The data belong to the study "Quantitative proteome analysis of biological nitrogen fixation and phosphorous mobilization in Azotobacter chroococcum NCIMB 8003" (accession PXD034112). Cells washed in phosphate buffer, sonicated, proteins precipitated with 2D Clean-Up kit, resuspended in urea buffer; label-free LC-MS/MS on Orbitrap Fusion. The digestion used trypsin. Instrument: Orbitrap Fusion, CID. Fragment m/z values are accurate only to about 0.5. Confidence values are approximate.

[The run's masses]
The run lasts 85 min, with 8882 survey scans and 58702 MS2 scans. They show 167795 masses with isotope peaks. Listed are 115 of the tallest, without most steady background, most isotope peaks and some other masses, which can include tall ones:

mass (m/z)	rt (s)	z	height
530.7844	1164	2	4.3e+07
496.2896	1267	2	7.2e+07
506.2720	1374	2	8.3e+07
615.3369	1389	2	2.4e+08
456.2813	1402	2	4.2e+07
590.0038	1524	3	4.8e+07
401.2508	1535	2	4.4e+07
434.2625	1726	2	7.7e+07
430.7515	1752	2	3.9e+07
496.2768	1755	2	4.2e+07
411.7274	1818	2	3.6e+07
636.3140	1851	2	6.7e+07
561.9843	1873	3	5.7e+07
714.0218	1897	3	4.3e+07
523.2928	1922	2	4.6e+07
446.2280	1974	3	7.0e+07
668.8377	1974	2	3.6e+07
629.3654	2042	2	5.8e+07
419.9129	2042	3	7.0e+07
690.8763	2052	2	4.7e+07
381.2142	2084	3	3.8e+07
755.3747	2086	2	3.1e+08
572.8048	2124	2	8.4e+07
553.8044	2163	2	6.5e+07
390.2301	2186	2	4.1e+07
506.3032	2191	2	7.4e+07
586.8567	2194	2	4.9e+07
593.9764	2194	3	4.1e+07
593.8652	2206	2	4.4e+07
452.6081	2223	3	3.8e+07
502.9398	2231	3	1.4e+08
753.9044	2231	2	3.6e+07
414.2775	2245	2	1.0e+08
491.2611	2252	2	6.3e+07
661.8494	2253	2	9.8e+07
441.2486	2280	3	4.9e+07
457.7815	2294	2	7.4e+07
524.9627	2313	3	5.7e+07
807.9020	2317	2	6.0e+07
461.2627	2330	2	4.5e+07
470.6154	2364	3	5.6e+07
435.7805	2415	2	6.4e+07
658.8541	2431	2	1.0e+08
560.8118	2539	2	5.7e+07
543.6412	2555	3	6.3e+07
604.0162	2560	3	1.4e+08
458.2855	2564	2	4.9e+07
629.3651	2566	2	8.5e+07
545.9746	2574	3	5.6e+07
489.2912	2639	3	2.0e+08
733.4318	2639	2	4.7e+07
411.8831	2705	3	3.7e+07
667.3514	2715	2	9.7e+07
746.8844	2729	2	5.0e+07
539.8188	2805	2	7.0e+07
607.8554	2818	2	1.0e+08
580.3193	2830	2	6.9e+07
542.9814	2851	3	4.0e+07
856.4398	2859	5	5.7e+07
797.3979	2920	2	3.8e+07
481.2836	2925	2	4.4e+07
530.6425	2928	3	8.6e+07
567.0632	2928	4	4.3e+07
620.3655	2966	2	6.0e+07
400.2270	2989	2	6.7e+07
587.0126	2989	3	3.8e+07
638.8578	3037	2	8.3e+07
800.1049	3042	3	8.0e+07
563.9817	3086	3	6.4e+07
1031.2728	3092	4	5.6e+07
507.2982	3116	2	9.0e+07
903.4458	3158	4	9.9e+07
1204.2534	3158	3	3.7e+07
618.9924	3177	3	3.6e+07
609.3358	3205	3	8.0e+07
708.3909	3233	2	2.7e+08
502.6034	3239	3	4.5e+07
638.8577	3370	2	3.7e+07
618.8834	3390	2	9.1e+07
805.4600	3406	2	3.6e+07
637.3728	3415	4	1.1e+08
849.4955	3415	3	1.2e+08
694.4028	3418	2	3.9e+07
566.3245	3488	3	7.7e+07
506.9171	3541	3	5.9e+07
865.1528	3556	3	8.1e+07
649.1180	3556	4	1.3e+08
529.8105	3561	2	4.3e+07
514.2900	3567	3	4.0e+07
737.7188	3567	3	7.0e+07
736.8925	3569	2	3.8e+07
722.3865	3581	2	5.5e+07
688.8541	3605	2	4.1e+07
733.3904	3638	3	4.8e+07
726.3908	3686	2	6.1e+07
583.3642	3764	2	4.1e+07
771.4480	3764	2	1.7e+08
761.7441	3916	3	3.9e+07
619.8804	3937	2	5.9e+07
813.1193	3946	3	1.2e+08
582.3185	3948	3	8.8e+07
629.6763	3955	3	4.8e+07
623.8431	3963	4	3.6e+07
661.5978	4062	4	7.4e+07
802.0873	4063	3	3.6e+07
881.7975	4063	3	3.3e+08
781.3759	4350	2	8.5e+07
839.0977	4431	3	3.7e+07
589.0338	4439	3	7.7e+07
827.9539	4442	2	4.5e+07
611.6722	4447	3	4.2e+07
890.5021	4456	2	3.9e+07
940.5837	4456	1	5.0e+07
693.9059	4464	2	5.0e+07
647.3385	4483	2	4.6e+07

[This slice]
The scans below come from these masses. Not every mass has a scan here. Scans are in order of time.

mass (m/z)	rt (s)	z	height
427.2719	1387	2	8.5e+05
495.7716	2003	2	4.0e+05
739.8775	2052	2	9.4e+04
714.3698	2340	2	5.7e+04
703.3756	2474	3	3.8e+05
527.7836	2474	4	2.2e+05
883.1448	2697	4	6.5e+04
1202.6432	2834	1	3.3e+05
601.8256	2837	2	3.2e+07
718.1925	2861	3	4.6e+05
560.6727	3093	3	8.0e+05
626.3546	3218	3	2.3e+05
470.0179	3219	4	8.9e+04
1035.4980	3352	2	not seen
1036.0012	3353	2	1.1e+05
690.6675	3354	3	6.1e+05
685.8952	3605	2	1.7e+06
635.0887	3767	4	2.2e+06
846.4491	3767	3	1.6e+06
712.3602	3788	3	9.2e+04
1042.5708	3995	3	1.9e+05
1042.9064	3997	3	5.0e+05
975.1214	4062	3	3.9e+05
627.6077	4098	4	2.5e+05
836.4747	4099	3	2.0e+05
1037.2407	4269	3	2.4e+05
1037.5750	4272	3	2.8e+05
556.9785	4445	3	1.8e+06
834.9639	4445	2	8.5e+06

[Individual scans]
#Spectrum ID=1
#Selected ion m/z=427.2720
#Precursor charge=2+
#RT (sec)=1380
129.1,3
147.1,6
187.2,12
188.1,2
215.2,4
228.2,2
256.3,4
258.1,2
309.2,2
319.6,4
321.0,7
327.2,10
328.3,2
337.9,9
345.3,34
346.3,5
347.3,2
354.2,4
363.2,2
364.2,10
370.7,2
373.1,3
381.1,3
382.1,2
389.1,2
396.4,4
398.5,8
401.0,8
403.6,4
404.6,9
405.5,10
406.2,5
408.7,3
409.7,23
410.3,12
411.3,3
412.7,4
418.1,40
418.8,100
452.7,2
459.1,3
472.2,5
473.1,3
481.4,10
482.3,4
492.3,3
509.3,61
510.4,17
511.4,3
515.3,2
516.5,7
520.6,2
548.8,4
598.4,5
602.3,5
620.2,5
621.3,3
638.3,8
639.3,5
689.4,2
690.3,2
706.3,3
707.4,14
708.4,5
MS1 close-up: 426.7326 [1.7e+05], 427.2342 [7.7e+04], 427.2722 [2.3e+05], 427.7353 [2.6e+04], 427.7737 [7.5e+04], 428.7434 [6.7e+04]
Fragment assignments: 147.1 y1, 228.2 a2, 256.3 b2, 327.2 y3-H2O, 345.3 y3, 410.3 b4, 411.3 b4 isotope, 418.1 p-H2O++, 481.4 a5, 492.3 b5-NH3, 509.3 b5, 510.4 b5 isotope, 598.4 y6, 689.4 b7-H2O, 707.4 b7, 708.4 b7 isotope
Putative peptide: RVPGVPTK, 0.95

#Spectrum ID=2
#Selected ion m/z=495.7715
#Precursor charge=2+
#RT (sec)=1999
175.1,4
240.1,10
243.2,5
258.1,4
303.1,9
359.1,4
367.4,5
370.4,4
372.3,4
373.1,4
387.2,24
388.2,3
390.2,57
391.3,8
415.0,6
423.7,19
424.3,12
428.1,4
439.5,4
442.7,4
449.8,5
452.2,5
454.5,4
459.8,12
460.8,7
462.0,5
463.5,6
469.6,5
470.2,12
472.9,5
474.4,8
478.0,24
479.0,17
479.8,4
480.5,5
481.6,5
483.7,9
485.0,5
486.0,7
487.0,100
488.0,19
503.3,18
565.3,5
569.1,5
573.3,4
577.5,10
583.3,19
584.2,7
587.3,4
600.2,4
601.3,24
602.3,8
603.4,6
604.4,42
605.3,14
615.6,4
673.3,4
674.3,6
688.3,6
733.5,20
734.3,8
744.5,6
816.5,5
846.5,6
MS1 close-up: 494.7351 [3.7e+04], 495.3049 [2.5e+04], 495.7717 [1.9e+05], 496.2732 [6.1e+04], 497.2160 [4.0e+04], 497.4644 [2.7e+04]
Fragment assignments: 175.1 y1, 240.1 b3-H2O, 258.1 b3, 303.1 y2, 387.2 b4, 388.2 b4 isotope, 390.2 y3, 391.3 y3 isotope, 423.7 y7++, 470.2 b5-H2O, 487.0 p-H2O++, 503.3 y4, 573.3 a6, 583.3 b6-H2O, 584.2 b6-H2O isotope, 601.3 b6, 602.3 b6 isotope, 604.4 y5, 605.3 y5 isotope, 688.3 b7, 733.5 y6, 734.3 y6 isotope, 816.5 b8, 846.5 y7
Putative peptide: GSLETLSQR, 0.99

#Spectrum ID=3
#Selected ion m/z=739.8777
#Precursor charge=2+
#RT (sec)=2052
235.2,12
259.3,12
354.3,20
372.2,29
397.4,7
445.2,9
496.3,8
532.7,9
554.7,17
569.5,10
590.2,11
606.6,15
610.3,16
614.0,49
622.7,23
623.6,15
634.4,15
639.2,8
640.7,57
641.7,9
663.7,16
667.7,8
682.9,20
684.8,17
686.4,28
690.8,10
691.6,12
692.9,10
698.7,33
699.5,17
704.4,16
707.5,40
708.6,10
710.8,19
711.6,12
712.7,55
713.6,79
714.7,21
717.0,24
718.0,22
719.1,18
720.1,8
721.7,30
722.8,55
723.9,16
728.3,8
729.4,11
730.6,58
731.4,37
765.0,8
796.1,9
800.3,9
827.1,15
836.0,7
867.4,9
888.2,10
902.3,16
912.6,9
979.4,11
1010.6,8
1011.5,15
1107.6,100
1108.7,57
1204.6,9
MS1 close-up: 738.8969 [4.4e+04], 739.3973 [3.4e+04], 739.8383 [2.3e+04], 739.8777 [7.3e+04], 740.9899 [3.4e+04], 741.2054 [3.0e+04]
Fragment assignments: 235.2 b2, 372.2 b3, 397.4 y3, 496.3 y4, 730.6 p-H2O++, 1010.6 y10, 1107.6 y11, 1108.7 y11 isotope
Putative peptide: YAHPGSEGAIVSYK, 0.90

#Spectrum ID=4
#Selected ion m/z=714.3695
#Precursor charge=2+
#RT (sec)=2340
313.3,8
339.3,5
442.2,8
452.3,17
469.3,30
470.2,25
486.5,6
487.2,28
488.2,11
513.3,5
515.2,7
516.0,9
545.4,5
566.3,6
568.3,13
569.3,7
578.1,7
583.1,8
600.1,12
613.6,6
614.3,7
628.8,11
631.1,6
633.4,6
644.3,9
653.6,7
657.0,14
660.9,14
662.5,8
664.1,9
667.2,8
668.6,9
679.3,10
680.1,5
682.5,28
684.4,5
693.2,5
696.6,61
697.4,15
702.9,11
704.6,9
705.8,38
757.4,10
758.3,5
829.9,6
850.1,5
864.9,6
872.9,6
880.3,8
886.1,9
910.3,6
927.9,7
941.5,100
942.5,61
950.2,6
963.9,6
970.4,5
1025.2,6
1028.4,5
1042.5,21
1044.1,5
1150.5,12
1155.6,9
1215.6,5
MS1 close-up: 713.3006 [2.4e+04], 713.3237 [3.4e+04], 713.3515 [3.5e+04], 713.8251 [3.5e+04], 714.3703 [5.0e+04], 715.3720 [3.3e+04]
Fragment assignments: 469.3 b5-H2O, 487.2 b5, 488.2 b5 isotope, 545.4 y4, 566.3 b6-H2O, 757.4 y6, 758.3 y6 isotope, 941.5 y8, 942.5 y8 isotope, 1042.5 y9, 1155.6 y10
Putative peptide: SGQLTPSPDEQIR, 0.90

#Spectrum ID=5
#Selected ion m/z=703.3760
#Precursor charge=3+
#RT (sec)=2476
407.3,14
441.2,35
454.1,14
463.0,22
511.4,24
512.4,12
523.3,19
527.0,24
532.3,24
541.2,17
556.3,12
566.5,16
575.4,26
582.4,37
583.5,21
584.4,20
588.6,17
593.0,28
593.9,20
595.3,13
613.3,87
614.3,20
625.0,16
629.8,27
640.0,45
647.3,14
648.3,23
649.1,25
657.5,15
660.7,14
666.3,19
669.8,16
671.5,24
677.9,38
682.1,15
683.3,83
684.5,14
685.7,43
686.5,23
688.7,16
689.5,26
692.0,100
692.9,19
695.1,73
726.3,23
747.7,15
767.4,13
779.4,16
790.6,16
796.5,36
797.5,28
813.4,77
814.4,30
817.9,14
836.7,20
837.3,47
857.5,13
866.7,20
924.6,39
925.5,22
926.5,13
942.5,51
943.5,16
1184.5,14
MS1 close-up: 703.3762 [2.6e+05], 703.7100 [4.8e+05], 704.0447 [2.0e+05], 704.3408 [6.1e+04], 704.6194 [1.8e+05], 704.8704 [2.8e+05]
Fragment assignments: 407.3 y7++, 441.2 y3, 463.0 b8++, 511.4 b4, 556.3 y4, 582.4 b5, 593.0 y10++, 595.3 y5-H2O, 613.3 y5, 614.3 y5 isotope, 692.0 b12++, 726.3 y6, 796.5 b7, 813.4 y7, 814.4 y7 isotope, 924.6 b8, 925.5 b8 isotope, 942.5 y8, 943.5 y8 isotope, 1184.5 y10
Putative peptide: QRLLATLQNQESLGDHER, 0.99

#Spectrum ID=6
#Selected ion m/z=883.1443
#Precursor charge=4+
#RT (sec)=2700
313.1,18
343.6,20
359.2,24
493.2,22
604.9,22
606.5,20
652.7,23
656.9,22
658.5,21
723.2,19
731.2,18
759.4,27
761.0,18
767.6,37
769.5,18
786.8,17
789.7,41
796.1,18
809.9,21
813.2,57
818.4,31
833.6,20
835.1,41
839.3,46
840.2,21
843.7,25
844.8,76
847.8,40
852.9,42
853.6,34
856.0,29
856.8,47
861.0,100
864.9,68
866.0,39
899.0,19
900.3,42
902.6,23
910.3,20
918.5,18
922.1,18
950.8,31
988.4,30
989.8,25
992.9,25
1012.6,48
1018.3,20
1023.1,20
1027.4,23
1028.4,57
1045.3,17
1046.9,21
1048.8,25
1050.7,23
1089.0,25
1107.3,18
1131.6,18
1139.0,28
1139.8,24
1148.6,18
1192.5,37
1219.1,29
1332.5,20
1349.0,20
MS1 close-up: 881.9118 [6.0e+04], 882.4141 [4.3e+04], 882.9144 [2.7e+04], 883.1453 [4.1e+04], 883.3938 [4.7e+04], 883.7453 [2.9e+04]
Fragment assignments: no ion series assigned
Putative peptide: no reliable match

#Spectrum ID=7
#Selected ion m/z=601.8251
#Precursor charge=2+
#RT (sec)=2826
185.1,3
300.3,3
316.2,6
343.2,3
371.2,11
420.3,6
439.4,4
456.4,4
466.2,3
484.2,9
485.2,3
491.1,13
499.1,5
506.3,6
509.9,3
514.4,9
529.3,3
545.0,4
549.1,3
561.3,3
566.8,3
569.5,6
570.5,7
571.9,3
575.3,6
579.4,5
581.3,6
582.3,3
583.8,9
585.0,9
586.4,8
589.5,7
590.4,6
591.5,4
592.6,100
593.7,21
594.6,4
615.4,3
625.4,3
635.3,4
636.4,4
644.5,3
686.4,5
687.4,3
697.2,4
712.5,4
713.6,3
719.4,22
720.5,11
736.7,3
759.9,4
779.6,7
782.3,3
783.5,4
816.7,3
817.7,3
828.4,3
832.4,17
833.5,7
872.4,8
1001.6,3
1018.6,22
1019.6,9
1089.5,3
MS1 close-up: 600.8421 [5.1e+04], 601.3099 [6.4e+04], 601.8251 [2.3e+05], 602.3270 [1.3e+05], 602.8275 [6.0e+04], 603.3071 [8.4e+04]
Fragment assignments: 185.1 b2, 316.2 y3-NH3, 343.2 a4, 371.2 b4, 420.3 y4, 456.4 a5, 466.2 b5-H2O, 484.2 b5, 485.2 b5 isotope, 491.1 y5, 579.4 b6-H2O, 592.6 p-H2O++, 712.5 b7, 719.4 y7, 720.5 y7 isotope, 783.5 b8, 832.4 y8, 833.5 y8 isotope, 1001.6 y10-NH3, 1018.6 y10, 1019.6 y10 isotope, 1089.5 y11
Putative peptide: LAGELLDASEGK, 0.99

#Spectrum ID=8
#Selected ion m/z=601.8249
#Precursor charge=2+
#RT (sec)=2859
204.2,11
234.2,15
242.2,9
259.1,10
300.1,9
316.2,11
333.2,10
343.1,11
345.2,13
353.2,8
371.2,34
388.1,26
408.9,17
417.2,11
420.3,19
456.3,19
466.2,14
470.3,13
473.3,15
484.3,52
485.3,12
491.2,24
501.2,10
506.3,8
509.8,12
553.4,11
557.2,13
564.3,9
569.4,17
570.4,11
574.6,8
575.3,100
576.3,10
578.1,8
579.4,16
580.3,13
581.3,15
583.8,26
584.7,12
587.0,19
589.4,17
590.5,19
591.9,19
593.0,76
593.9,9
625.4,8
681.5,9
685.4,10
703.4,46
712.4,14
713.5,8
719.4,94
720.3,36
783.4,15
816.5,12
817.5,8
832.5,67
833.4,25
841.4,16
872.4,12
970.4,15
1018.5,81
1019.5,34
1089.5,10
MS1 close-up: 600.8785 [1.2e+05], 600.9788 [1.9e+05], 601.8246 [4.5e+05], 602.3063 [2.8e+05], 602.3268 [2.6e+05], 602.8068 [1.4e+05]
Same precursor as scan 7. Shared peaks include scan 7's b7, b8, y4, y5, y7, y8, y10 and y11.
Fragment assignments: 204.2 y2, 242.2 b3, 316.2 y3-NH3, 333.2 y3, 353.2 b4-H2O, 371.2 b4, 420.3 y4, 456.3 a5, 473.3 y5-H2O, 484.3 b5, 485.3 b5 isotope, 491.2 y5, 509.8 y10++, 569.4 a6, 579.4 b6-H2O, 593.0 p-H2O++, 712.4 b7, 713.5 b7 isotope, 719.4 y7, 720.3 y7 isotope, 783.4 b8, 832.5 y8, 833.4 y8 isotope, 1018.5 y10, 1019.5 y10 isotope, 1089.5 y11
Putative peptide: LAGELLDASEGK, 0.99

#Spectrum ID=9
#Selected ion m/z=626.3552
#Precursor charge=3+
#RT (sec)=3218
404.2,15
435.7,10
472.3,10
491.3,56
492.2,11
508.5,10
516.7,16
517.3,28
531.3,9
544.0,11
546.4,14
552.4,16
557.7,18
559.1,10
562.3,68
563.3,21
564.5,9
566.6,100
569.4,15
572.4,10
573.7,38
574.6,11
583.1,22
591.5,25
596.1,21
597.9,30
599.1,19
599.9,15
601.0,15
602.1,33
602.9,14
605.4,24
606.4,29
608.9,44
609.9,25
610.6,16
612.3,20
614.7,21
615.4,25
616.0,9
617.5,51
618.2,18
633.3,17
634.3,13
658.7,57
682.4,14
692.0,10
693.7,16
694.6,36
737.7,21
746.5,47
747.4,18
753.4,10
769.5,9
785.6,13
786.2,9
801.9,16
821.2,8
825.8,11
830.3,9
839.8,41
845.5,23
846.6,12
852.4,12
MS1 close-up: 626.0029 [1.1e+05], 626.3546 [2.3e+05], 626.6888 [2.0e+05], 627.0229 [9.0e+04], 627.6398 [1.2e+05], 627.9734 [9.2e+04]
Fragment assignments: 404.2 y3, 491.3 y4, 492.2 y4 isotope, 562.3 y5, 563.3 y5 isotope, 566.6 b9++, 633.3 y6, 658.7 b11++, 737.7 b13++, 746.5 y7, 747.4 y7 isotope, 845.5 y8, 846.6 y8 isotope
Putative peptide: DKRLENLYVLAASQTR, 0.99

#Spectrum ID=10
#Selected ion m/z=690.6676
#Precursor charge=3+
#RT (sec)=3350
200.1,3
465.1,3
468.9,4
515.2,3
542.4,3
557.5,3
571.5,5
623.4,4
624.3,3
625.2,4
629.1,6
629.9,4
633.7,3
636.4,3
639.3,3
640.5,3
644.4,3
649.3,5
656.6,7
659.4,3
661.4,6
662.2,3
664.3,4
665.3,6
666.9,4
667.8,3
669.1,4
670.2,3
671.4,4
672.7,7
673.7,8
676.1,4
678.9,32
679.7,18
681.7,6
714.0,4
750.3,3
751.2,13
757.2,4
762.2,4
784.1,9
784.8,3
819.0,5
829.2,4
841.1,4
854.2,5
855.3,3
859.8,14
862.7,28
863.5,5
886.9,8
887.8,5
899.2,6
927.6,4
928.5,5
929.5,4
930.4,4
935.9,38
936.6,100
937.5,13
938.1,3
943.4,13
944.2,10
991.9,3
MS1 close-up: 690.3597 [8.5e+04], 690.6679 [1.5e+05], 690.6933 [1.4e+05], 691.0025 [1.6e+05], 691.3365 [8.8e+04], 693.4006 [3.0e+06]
Fragment assignments: 200.1 b2, 468.9 y9++, 542.4 y10++, 636.4 y5, 751.2 y6, 819.0 y14++, 862.7 y15++, 935.9 y16++
Putative peptide: AQFSNEFYFGGADYKPTK, 0.99

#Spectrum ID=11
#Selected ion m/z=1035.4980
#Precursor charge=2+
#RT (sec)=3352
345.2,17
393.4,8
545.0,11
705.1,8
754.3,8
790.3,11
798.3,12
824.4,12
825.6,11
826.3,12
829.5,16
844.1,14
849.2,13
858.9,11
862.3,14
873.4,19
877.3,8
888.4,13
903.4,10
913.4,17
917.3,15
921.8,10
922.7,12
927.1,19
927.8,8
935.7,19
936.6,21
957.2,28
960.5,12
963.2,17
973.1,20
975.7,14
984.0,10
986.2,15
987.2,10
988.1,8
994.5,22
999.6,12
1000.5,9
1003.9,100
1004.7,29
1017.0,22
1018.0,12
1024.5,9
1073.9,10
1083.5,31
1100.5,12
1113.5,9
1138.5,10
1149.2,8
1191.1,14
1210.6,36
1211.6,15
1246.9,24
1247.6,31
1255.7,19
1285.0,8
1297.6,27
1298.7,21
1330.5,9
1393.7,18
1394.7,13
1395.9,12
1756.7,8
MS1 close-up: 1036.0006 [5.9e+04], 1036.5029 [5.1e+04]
Fragment assignments: 345.2 y3, 824.4 b7, 927.8 y16-NH3++, 936.6 y9, 1083.5 y10, 1393.7 y12, 1394.7 y12 isotope
Putative peptide: AQFSNEFYFGGADYKPTK, 0.99

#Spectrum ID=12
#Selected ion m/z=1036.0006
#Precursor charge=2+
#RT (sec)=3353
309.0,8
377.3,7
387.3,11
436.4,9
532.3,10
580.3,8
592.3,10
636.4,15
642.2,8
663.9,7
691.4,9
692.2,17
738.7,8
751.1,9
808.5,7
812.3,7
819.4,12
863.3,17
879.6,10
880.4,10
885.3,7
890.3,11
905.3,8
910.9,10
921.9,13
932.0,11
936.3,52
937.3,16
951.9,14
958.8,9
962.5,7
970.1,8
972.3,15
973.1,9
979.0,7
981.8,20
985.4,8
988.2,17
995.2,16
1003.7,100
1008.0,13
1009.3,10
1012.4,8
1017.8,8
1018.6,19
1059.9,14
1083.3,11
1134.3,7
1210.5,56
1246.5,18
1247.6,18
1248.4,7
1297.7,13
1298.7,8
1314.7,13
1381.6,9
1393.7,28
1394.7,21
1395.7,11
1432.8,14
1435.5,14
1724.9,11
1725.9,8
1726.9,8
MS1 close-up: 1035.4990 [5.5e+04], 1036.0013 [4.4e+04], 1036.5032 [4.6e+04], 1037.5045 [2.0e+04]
Fragment assignments: 636.4 y5, 751.1 y6, 879.6 y8, 936.3 y9, 937.3 y9 isotope, 962.5 b17++, 970.1 b8-NH3, 1083.3 y10, 1134.3 b9, 1246.5 y11, 1248.4 b11, 1393.7 y12, 1394.7 y12 isotope
Putative peptide: AQFSNEFYFGGADYKPTK as its M+1 isotope, 0.75; or AQFSN(deam)EFYFGGADYKPTK, 0.20

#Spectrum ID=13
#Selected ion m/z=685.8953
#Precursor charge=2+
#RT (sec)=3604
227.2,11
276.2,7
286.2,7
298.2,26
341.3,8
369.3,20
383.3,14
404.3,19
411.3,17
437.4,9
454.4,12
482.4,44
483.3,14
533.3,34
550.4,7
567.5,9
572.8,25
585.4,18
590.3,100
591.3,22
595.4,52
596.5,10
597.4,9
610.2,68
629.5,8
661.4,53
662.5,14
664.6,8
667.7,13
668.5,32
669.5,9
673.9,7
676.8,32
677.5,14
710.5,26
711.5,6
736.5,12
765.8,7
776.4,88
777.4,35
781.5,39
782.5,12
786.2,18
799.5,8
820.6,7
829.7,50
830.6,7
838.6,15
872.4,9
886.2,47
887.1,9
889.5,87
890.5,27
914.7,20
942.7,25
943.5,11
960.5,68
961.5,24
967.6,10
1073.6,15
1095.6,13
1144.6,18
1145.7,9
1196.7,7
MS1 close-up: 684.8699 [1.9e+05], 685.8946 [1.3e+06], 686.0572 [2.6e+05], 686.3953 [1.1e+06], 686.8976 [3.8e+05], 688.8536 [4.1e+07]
Fragment assignments: 227.2 b2, 276.2 y2, 298.2 b3, 383.3 a4, 404.3 y3, 411.3 b4, 454.4 a5, 482.4 b5, 483.3 b5 isotope, 533.3 y4, 572.8 y11++, 590.3 y5, 591.3 y5 isotope, 595.4 b6, 596.5 b6 isotope, 629.5 y12++, 661.4 y6, 662.5 y6 isotope, 676.8 p-H2O++, 710.5 b7, 711.5 b7 isotope, 776.4 y7, 777.4 y7 isotope, 781.5 b8, 782.5 b8 isotope, 820.6 b9-H2O, 838.6 b9, 872.4 y8-NH3, 889.5 y8, 890.5 y8 isotope, 960.5 y9, 961.5 y9 isotope, 967.6 b10, 1073.6 y10, 1095.6 b11, 1144.6 y11, 1145.7 y11 isotope, 1196.7 b12
Putative peptide: LLALALDAGEQTR, 0.99

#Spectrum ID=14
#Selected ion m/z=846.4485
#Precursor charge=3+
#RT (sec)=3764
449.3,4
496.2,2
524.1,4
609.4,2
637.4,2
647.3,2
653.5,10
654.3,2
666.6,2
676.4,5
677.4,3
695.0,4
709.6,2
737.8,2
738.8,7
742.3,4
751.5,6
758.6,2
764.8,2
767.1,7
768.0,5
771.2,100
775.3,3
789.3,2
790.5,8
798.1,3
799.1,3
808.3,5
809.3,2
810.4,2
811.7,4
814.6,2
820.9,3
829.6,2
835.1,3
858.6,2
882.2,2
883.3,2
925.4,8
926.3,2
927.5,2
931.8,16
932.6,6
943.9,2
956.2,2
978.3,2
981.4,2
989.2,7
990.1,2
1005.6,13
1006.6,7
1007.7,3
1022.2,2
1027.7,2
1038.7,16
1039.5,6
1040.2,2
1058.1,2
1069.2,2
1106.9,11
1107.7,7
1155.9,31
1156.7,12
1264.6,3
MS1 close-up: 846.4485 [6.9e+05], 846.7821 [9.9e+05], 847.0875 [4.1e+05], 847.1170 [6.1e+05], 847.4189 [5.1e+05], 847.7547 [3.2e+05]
Fragment assignments: 496.2 y4, 637.4 b11++, 676.4 b6, 677.4 b6 isotope, 767.1 b14++, 771.2 y21+++, 882.2 y16++, 931.8 y17++, 989.2 y18++, 1005.6 y9, 1006.6 y9 isotope, 1038.7 y19++, 1106.9 y20++, 1155.9 y21++, 1264.6 y12
Putative peptide: NLPHVDVRDVQGSDPVSLIAYDK, 0.99

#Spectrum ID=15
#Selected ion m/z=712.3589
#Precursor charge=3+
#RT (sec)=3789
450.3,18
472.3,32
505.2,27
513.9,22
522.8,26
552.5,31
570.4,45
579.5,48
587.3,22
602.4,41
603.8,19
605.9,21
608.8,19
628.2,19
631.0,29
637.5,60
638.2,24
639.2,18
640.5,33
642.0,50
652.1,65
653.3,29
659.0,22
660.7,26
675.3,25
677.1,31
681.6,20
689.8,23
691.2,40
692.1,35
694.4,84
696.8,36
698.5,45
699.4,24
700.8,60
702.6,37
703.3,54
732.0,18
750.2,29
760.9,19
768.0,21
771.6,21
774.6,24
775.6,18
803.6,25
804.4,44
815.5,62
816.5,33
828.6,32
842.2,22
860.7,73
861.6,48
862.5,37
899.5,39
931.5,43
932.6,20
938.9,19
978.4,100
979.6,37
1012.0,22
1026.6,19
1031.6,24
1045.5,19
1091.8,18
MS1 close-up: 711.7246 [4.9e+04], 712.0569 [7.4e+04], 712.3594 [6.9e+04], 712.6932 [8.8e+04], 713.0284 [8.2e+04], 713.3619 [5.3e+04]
Fragment assignments: 472.3 b9++, 505.2 y5, 513.9 b10-H2O++, 522.8 b10++, 579.5 b11++, 771.6 b7, 815.5 y7, 816.5 y7 isotope, 978.4 y8, 979.6 y8 isotope, 1026.6 b10-H2O, 1091.8 y9
Putative peptide: M(ox)LDVKPADGTIYYFVGSDK, 0.95

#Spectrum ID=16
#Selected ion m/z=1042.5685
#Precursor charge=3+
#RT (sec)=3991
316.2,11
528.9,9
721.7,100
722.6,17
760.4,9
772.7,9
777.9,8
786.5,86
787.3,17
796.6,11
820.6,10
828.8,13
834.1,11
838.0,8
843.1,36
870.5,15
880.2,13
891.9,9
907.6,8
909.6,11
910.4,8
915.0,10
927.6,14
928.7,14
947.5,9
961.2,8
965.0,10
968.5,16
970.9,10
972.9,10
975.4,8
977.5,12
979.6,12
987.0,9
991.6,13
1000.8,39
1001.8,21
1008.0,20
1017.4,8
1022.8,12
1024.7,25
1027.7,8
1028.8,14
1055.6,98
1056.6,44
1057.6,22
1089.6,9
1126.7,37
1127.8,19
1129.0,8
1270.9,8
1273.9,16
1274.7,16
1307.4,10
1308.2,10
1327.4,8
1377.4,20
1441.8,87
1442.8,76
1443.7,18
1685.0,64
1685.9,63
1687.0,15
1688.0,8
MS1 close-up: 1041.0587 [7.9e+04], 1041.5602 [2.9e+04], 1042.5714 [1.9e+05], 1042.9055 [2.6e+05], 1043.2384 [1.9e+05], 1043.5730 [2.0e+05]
Fragment assignments: 721.7 y14++, 777.9 y15++, 786.5 y7, 796.6 b7, 891.9 b15++, 907.6 b8-H2O, 991.6 b17-H2O++, 1000.8 b17++, 1055.6 y10, 1056.6 y10 isotope, 1126.7 y11, 1127.8 y11 isotope, 1270.9 b23++, 1327.4 b24++, 1441.8 y14, 1685.0 b14, 1685.9 b14 isotope
Putative peptide: IIQQIEAEQM(ox)NKEIPAFAPGDTVIVQVK, 0.45; or IIQQLEAEQM(ox)NKEIPAFAPGDTVIVQVK, 0.45

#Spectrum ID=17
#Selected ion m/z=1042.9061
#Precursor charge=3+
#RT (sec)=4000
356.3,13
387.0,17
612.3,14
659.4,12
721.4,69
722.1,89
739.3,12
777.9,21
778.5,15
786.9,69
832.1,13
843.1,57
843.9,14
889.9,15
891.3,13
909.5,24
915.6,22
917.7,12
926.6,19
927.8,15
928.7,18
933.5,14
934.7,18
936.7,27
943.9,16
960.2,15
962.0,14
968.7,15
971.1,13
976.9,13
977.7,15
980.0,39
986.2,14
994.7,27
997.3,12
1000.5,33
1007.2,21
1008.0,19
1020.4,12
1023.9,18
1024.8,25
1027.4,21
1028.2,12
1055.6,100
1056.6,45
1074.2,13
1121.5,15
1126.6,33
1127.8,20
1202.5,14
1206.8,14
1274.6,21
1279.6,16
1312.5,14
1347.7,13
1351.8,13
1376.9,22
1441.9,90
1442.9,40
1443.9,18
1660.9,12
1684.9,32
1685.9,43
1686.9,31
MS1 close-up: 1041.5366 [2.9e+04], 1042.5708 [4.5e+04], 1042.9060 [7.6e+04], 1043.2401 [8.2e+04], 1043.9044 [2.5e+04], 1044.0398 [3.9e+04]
Fragment assignments: 356.3 y3-H2O, 721.4 y14++, 786.9 b13++ or y7, 891.3 b15++, 1000.5 b17++, 1055.6 y10, 1056.6 y10 isotope, 1126.6 y11, 1127.8 y11 isotope, 1376.9 b25++, 1441.9 y14, 1684.9 b14
Putative peptide: IIQQIEAEQM(ox)NKEIPAFAPGDTVIVQVK as its M+1 isotope, 0.45; or IIQQLEAEQM(ox)NKEIPAFAPGDTVIVQVK as its M+1 isotope, 0.45

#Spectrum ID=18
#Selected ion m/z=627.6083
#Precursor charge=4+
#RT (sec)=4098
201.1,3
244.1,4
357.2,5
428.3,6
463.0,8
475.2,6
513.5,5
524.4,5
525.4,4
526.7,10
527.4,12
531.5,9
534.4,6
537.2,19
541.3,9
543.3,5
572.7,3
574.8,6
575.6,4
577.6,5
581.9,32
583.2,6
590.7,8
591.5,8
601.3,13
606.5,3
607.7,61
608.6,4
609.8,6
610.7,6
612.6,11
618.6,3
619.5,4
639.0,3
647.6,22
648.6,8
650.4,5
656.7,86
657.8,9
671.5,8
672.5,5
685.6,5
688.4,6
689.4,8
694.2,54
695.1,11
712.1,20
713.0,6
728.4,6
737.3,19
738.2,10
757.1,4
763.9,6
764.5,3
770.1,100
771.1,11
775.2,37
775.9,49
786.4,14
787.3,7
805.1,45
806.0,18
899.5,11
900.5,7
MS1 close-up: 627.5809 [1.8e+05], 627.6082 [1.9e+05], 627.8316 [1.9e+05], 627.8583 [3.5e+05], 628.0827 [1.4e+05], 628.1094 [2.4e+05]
Fragment assignments: 428.3 b4, 463.0 y8++, 524.4 b5-NH3, 526.7 y10++, 537.2 y14+++, 541.3 b5, 607.7 y16+++ or b10++, 656.7 y17+++, 688.4 b6, 694.2 y18+++, 712.1 y13++, 728.4 b12++, 737.3 y19+++, 757.1 b13++, 775.2 y20+++, 805.1 y14++, 899.5 b8, 900.5 b8 isotope
Putative peptide: ALNELFPNWKELGAPLNTPVKR, 0.99

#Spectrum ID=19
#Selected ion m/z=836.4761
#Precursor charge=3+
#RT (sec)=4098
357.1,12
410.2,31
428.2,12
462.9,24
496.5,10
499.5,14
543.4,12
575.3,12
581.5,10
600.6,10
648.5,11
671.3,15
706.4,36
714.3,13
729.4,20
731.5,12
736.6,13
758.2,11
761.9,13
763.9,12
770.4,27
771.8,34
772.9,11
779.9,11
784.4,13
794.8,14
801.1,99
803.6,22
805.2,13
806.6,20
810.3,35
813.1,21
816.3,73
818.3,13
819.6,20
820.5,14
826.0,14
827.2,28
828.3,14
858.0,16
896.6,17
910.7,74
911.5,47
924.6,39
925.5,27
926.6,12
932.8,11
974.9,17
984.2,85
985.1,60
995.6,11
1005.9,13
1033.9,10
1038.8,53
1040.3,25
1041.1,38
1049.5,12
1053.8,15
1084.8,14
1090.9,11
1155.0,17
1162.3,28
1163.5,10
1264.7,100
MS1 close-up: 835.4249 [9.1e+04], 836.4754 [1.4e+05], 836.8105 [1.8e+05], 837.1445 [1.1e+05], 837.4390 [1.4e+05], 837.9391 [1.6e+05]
The same neutral mass as scan 18, in a different charge state and at about the same time. Shared peaks include scan 18's b4, y8++ and y14++.
Fragment assignments: 410.2 b4-H2O, 428.2 b4, 462.9 y8++, 499.5 y4, 671.3 b6-NH3, 714.3 y6, 805.2 y14++, 813.1 y21+++, 910.7 y16++, 924.6 y8, 925.5 y8 isotope, 984.2 y17++, 995.6 y9, 1053.8 b19++, 1162.3 y20++
Putative peptide: ALNELFPNWKELGAPLNTPVKR, 0.99

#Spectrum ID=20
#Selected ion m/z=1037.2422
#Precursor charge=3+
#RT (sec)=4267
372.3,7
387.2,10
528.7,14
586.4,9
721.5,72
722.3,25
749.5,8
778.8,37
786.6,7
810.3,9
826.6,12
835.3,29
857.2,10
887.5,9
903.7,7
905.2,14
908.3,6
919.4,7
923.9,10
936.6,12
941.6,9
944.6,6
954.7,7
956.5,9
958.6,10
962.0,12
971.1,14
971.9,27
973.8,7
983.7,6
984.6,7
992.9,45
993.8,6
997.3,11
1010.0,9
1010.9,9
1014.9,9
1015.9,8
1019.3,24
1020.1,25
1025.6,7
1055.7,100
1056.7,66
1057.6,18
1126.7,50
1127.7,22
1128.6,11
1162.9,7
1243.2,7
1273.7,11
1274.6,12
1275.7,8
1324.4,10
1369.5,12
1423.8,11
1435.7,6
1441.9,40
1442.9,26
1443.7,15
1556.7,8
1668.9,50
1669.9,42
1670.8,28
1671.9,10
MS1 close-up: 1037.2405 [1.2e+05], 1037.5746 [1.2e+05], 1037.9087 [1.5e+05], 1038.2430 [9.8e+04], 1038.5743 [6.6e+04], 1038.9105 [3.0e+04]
Fragment assignments: 586.4 y5, 721.5 y14++, 786.6 y7, 835.3 b14++, 941.6 y9-NH3, 954.7 y18-H2O++, 958.6 y9, 962.0 y26+++, 983.7 b17-H2O++, 992.9 b17++, 1019.3 b18-H2O++, 1025.6 a9, 1055.7 y10, 1056.7 y10 isotope, 1126.7 y11, 1127.7 y11 isotope, 1162.9 b21++, 1273.7 y12, 1423.8 b26-H2O++ or y14-H2O, 1441.9 y14, 1442.9 y14 isotope, 1668.9 b14, 1669.9 b14 isotope
Putative peptide: IIQQIEAEQMNKEIPAFAPGDTVIVQVK, 0.45; or IIQQLEAEQMNKEIPAFAPGDTVIVQVK, 0.45

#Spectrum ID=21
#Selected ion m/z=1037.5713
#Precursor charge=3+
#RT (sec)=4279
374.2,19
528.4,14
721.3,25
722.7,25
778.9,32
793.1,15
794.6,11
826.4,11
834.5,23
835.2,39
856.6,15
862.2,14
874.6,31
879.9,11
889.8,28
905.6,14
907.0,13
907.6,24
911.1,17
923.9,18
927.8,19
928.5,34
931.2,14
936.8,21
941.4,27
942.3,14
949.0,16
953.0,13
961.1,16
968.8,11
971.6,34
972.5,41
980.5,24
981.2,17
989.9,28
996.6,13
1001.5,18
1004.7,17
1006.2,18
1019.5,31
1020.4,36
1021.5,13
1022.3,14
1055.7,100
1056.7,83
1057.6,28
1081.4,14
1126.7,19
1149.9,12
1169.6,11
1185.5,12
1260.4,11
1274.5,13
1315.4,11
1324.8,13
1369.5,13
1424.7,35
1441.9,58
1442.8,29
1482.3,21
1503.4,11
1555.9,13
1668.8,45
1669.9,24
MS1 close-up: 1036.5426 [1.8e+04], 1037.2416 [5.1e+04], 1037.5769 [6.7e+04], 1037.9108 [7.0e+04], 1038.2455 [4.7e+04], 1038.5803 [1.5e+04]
Fragment assignments: 374.2 y3, 528.4 y10++, 721.3 y14++, 778.9 b13++, 835.2 b14++, 874.6 b15-H2O++, 907.0 y17++, 907.6 b8-H2O, 1055.7 y10, 1056.7 y10 isotope, 1126.7 y11, 1441.9 y14, 1442.8 y14 isotope, 1482.3 b27++, 1555.9 b13, 1668.8 b14, 1669.9 b14 isotope
Putative peptide: IIQQIEAEQMNKEIPAFAPGDTVIVQVK as its M+1 isotope, 0.60; or IIQQIEAEQ(deam)MNKEIPAFAPGDTVIVQVK, 0.05; or IIQQLEAEQ(deam)MNKEIPAFAPGDTVIVQVK, 0.05; or IIQQ(deam)IEAEQMNKEIPAFAPGDTVIVQVK, 0.05

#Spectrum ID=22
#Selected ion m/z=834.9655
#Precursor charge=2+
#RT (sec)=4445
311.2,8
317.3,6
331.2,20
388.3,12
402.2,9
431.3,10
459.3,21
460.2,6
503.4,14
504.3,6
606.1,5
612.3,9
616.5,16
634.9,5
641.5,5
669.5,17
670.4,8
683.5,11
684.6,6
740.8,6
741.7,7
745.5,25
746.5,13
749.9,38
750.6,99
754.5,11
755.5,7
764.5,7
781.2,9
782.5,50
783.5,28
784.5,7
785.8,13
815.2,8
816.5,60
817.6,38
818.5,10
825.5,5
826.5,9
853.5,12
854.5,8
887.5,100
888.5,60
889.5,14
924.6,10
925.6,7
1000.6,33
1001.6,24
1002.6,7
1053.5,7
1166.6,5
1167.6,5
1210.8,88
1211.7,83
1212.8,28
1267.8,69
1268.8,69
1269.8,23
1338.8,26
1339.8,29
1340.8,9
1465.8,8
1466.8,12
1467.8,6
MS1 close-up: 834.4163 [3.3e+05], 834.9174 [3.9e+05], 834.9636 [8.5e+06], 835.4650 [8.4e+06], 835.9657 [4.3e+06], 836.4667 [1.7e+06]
Fragment assignments: 317.3 y3, 331.2 b3, 388.3 y4, 402.2 b4, 431.3 a5, 459.3 b5, 460.2 b5 isotope, 503.4 y5, 504.3 y5 isotope, 606.1 y12++, 616.5 y6, 641.5 a7, 669.5 b7, 670.4 b7 isotope, 745.5 y7, 746.5 y7 isotope, 749.9 y15++, 754.5 a8, 764.5 b8-H2O, 782.5 b8, 783.5 b8 isotope, 785.8 y16++, 816.5 y8, 817.6 y8 isotope, 825.5 a9, 853.5 b9, 854.5 b9 isotope, 887.5 y9, 888.5 y9 isotope, 924.6 b10, 925.6 b10 isotope, 1000.6 y10, 1001.6 y10 isotope, 1053.5 b11, 1166.6 b12, 1210.8 y12, 1211.7 y12 isotope, 1267.8 y13, 1268.8 y13 isotope, 1338.8 y14, 1465.8 b15
Putative peptide: VAC(cam)AGPLLAAELDALGK, 0.99

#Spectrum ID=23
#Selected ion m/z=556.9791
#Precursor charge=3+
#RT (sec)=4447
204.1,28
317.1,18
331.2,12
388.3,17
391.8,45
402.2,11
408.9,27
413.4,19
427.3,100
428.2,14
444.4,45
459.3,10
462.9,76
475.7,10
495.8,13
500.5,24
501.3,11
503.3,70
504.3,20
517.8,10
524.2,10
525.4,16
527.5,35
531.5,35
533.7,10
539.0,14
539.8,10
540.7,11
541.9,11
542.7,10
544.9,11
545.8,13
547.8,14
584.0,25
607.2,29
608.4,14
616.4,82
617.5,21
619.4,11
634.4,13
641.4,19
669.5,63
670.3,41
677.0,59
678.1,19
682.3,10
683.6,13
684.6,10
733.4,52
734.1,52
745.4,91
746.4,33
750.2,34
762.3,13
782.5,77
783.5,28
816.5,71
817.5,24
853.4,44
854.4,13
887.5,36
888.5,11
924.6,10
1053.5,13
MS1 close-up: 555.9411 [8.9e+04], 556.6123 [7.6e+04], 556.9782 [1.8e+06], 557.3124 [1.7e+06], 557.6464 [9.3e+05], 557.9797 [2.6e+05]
The same neutral mass as scan 22, in a different charge state and at about the same time. Recurring here: that scan's y3, y4, y5, y6, y7, y8, y9 and y15++.
Fragment assignments: 204.1 y2, 317.1 y3, 331.2 b3, 388.3 y4, 391.8 b8++, 402.2 b4, 408.9 y8++, 427.3 b9++, 444.4 y9++, 459.3 b5, 462.9 b10++, 503.3 y5, 504.3 y5 isotope, 527.5 b11++, 584.0 b12++, 616.4 y6, 617.5 y6 isotope, 634.4 y13++, 669.5 b7, 677.0 b14++, 733.4 b15++, 745.4 y7, 746.4 y7 isotope, 750.2 y15++, 782.5 b8, 783.5 b8 isotope, 816.5 y8, 817.5 y8 isotope, 853.4 b9, 854.4 b9 isotope, 887.5 y9, 888.5 y9 isotope, 924.6 b10, 1053.5 b11
Putative peptide: VAC(cam)AGPLLAAELDALGK, 0.99

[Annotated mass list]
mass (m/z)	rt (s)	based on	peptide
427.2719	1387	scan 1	RVPGVPTK
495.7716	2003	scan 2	GSLETLSQR
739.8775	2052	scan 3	YAHPGSEGAIVSYK
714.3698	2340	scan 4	SGQLTPSPDEQIR
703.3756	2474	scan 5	QRLLATLQNQESLGDHER
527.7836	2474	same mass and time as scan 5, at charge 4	QRLLATLQNQESLGDHER
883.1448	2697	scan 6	unlabelled
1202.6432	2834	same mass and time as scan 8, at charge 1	LAGELLDASEGK
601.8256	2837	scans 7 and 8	LAGELLDASEGK
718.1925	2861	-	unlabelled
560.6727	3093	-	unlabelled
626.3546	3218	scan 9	DKRLENLYVLAASQTR
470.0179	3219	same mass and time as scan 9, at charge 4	DKRLENLYVLAASQTR
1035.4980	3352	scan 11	AQFSNEFYFGGADYKPTK
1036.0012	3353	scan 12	AQFSNEFYFGGADYKPTK as its M+1 isotope (uncertain)
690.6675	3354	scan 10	AQFSNEFYFGGADYKPTK
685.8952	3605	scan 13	LLALALDAGEQTR
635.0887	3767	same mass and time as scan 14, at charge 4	NLPHVDVRDVQGSDPVSLIAYDK
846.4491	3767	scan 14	NLPHVDVRDVQGSDPVSLIAYDK
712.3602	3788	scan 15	M(ox)LDVKPADGTIYYFVGSDK
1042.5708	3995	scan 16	IIQQIEAEQM(ox)NKEIPAFAPGDTVIVQVK (I or L uncertain)
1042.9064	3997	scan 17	IIQQIEAEQM(ox)NKEIPAFAPGDTVIVQVK as its M+1 isotope (I or L uncertain)
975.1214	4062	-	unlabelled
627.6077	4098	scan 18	ALNELFPNWKELGAPLNTPVKR
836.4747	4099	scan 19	ALNELFPNWKELGAPLNTPVKR
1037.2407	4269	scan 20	IIQQIEAEQMNKEIPAFAPGDTVIVQVK (I or L uncertain)
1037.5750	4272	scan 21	IIQQIEAEQMNKEIPAFAPGDTVIVQVK as its M+1 isotope (uncertain)
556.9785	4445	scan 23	VAC(cam)AGPLLAAELDALGK
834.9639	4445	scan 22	VAC(cam)AGPLLAAELDALGK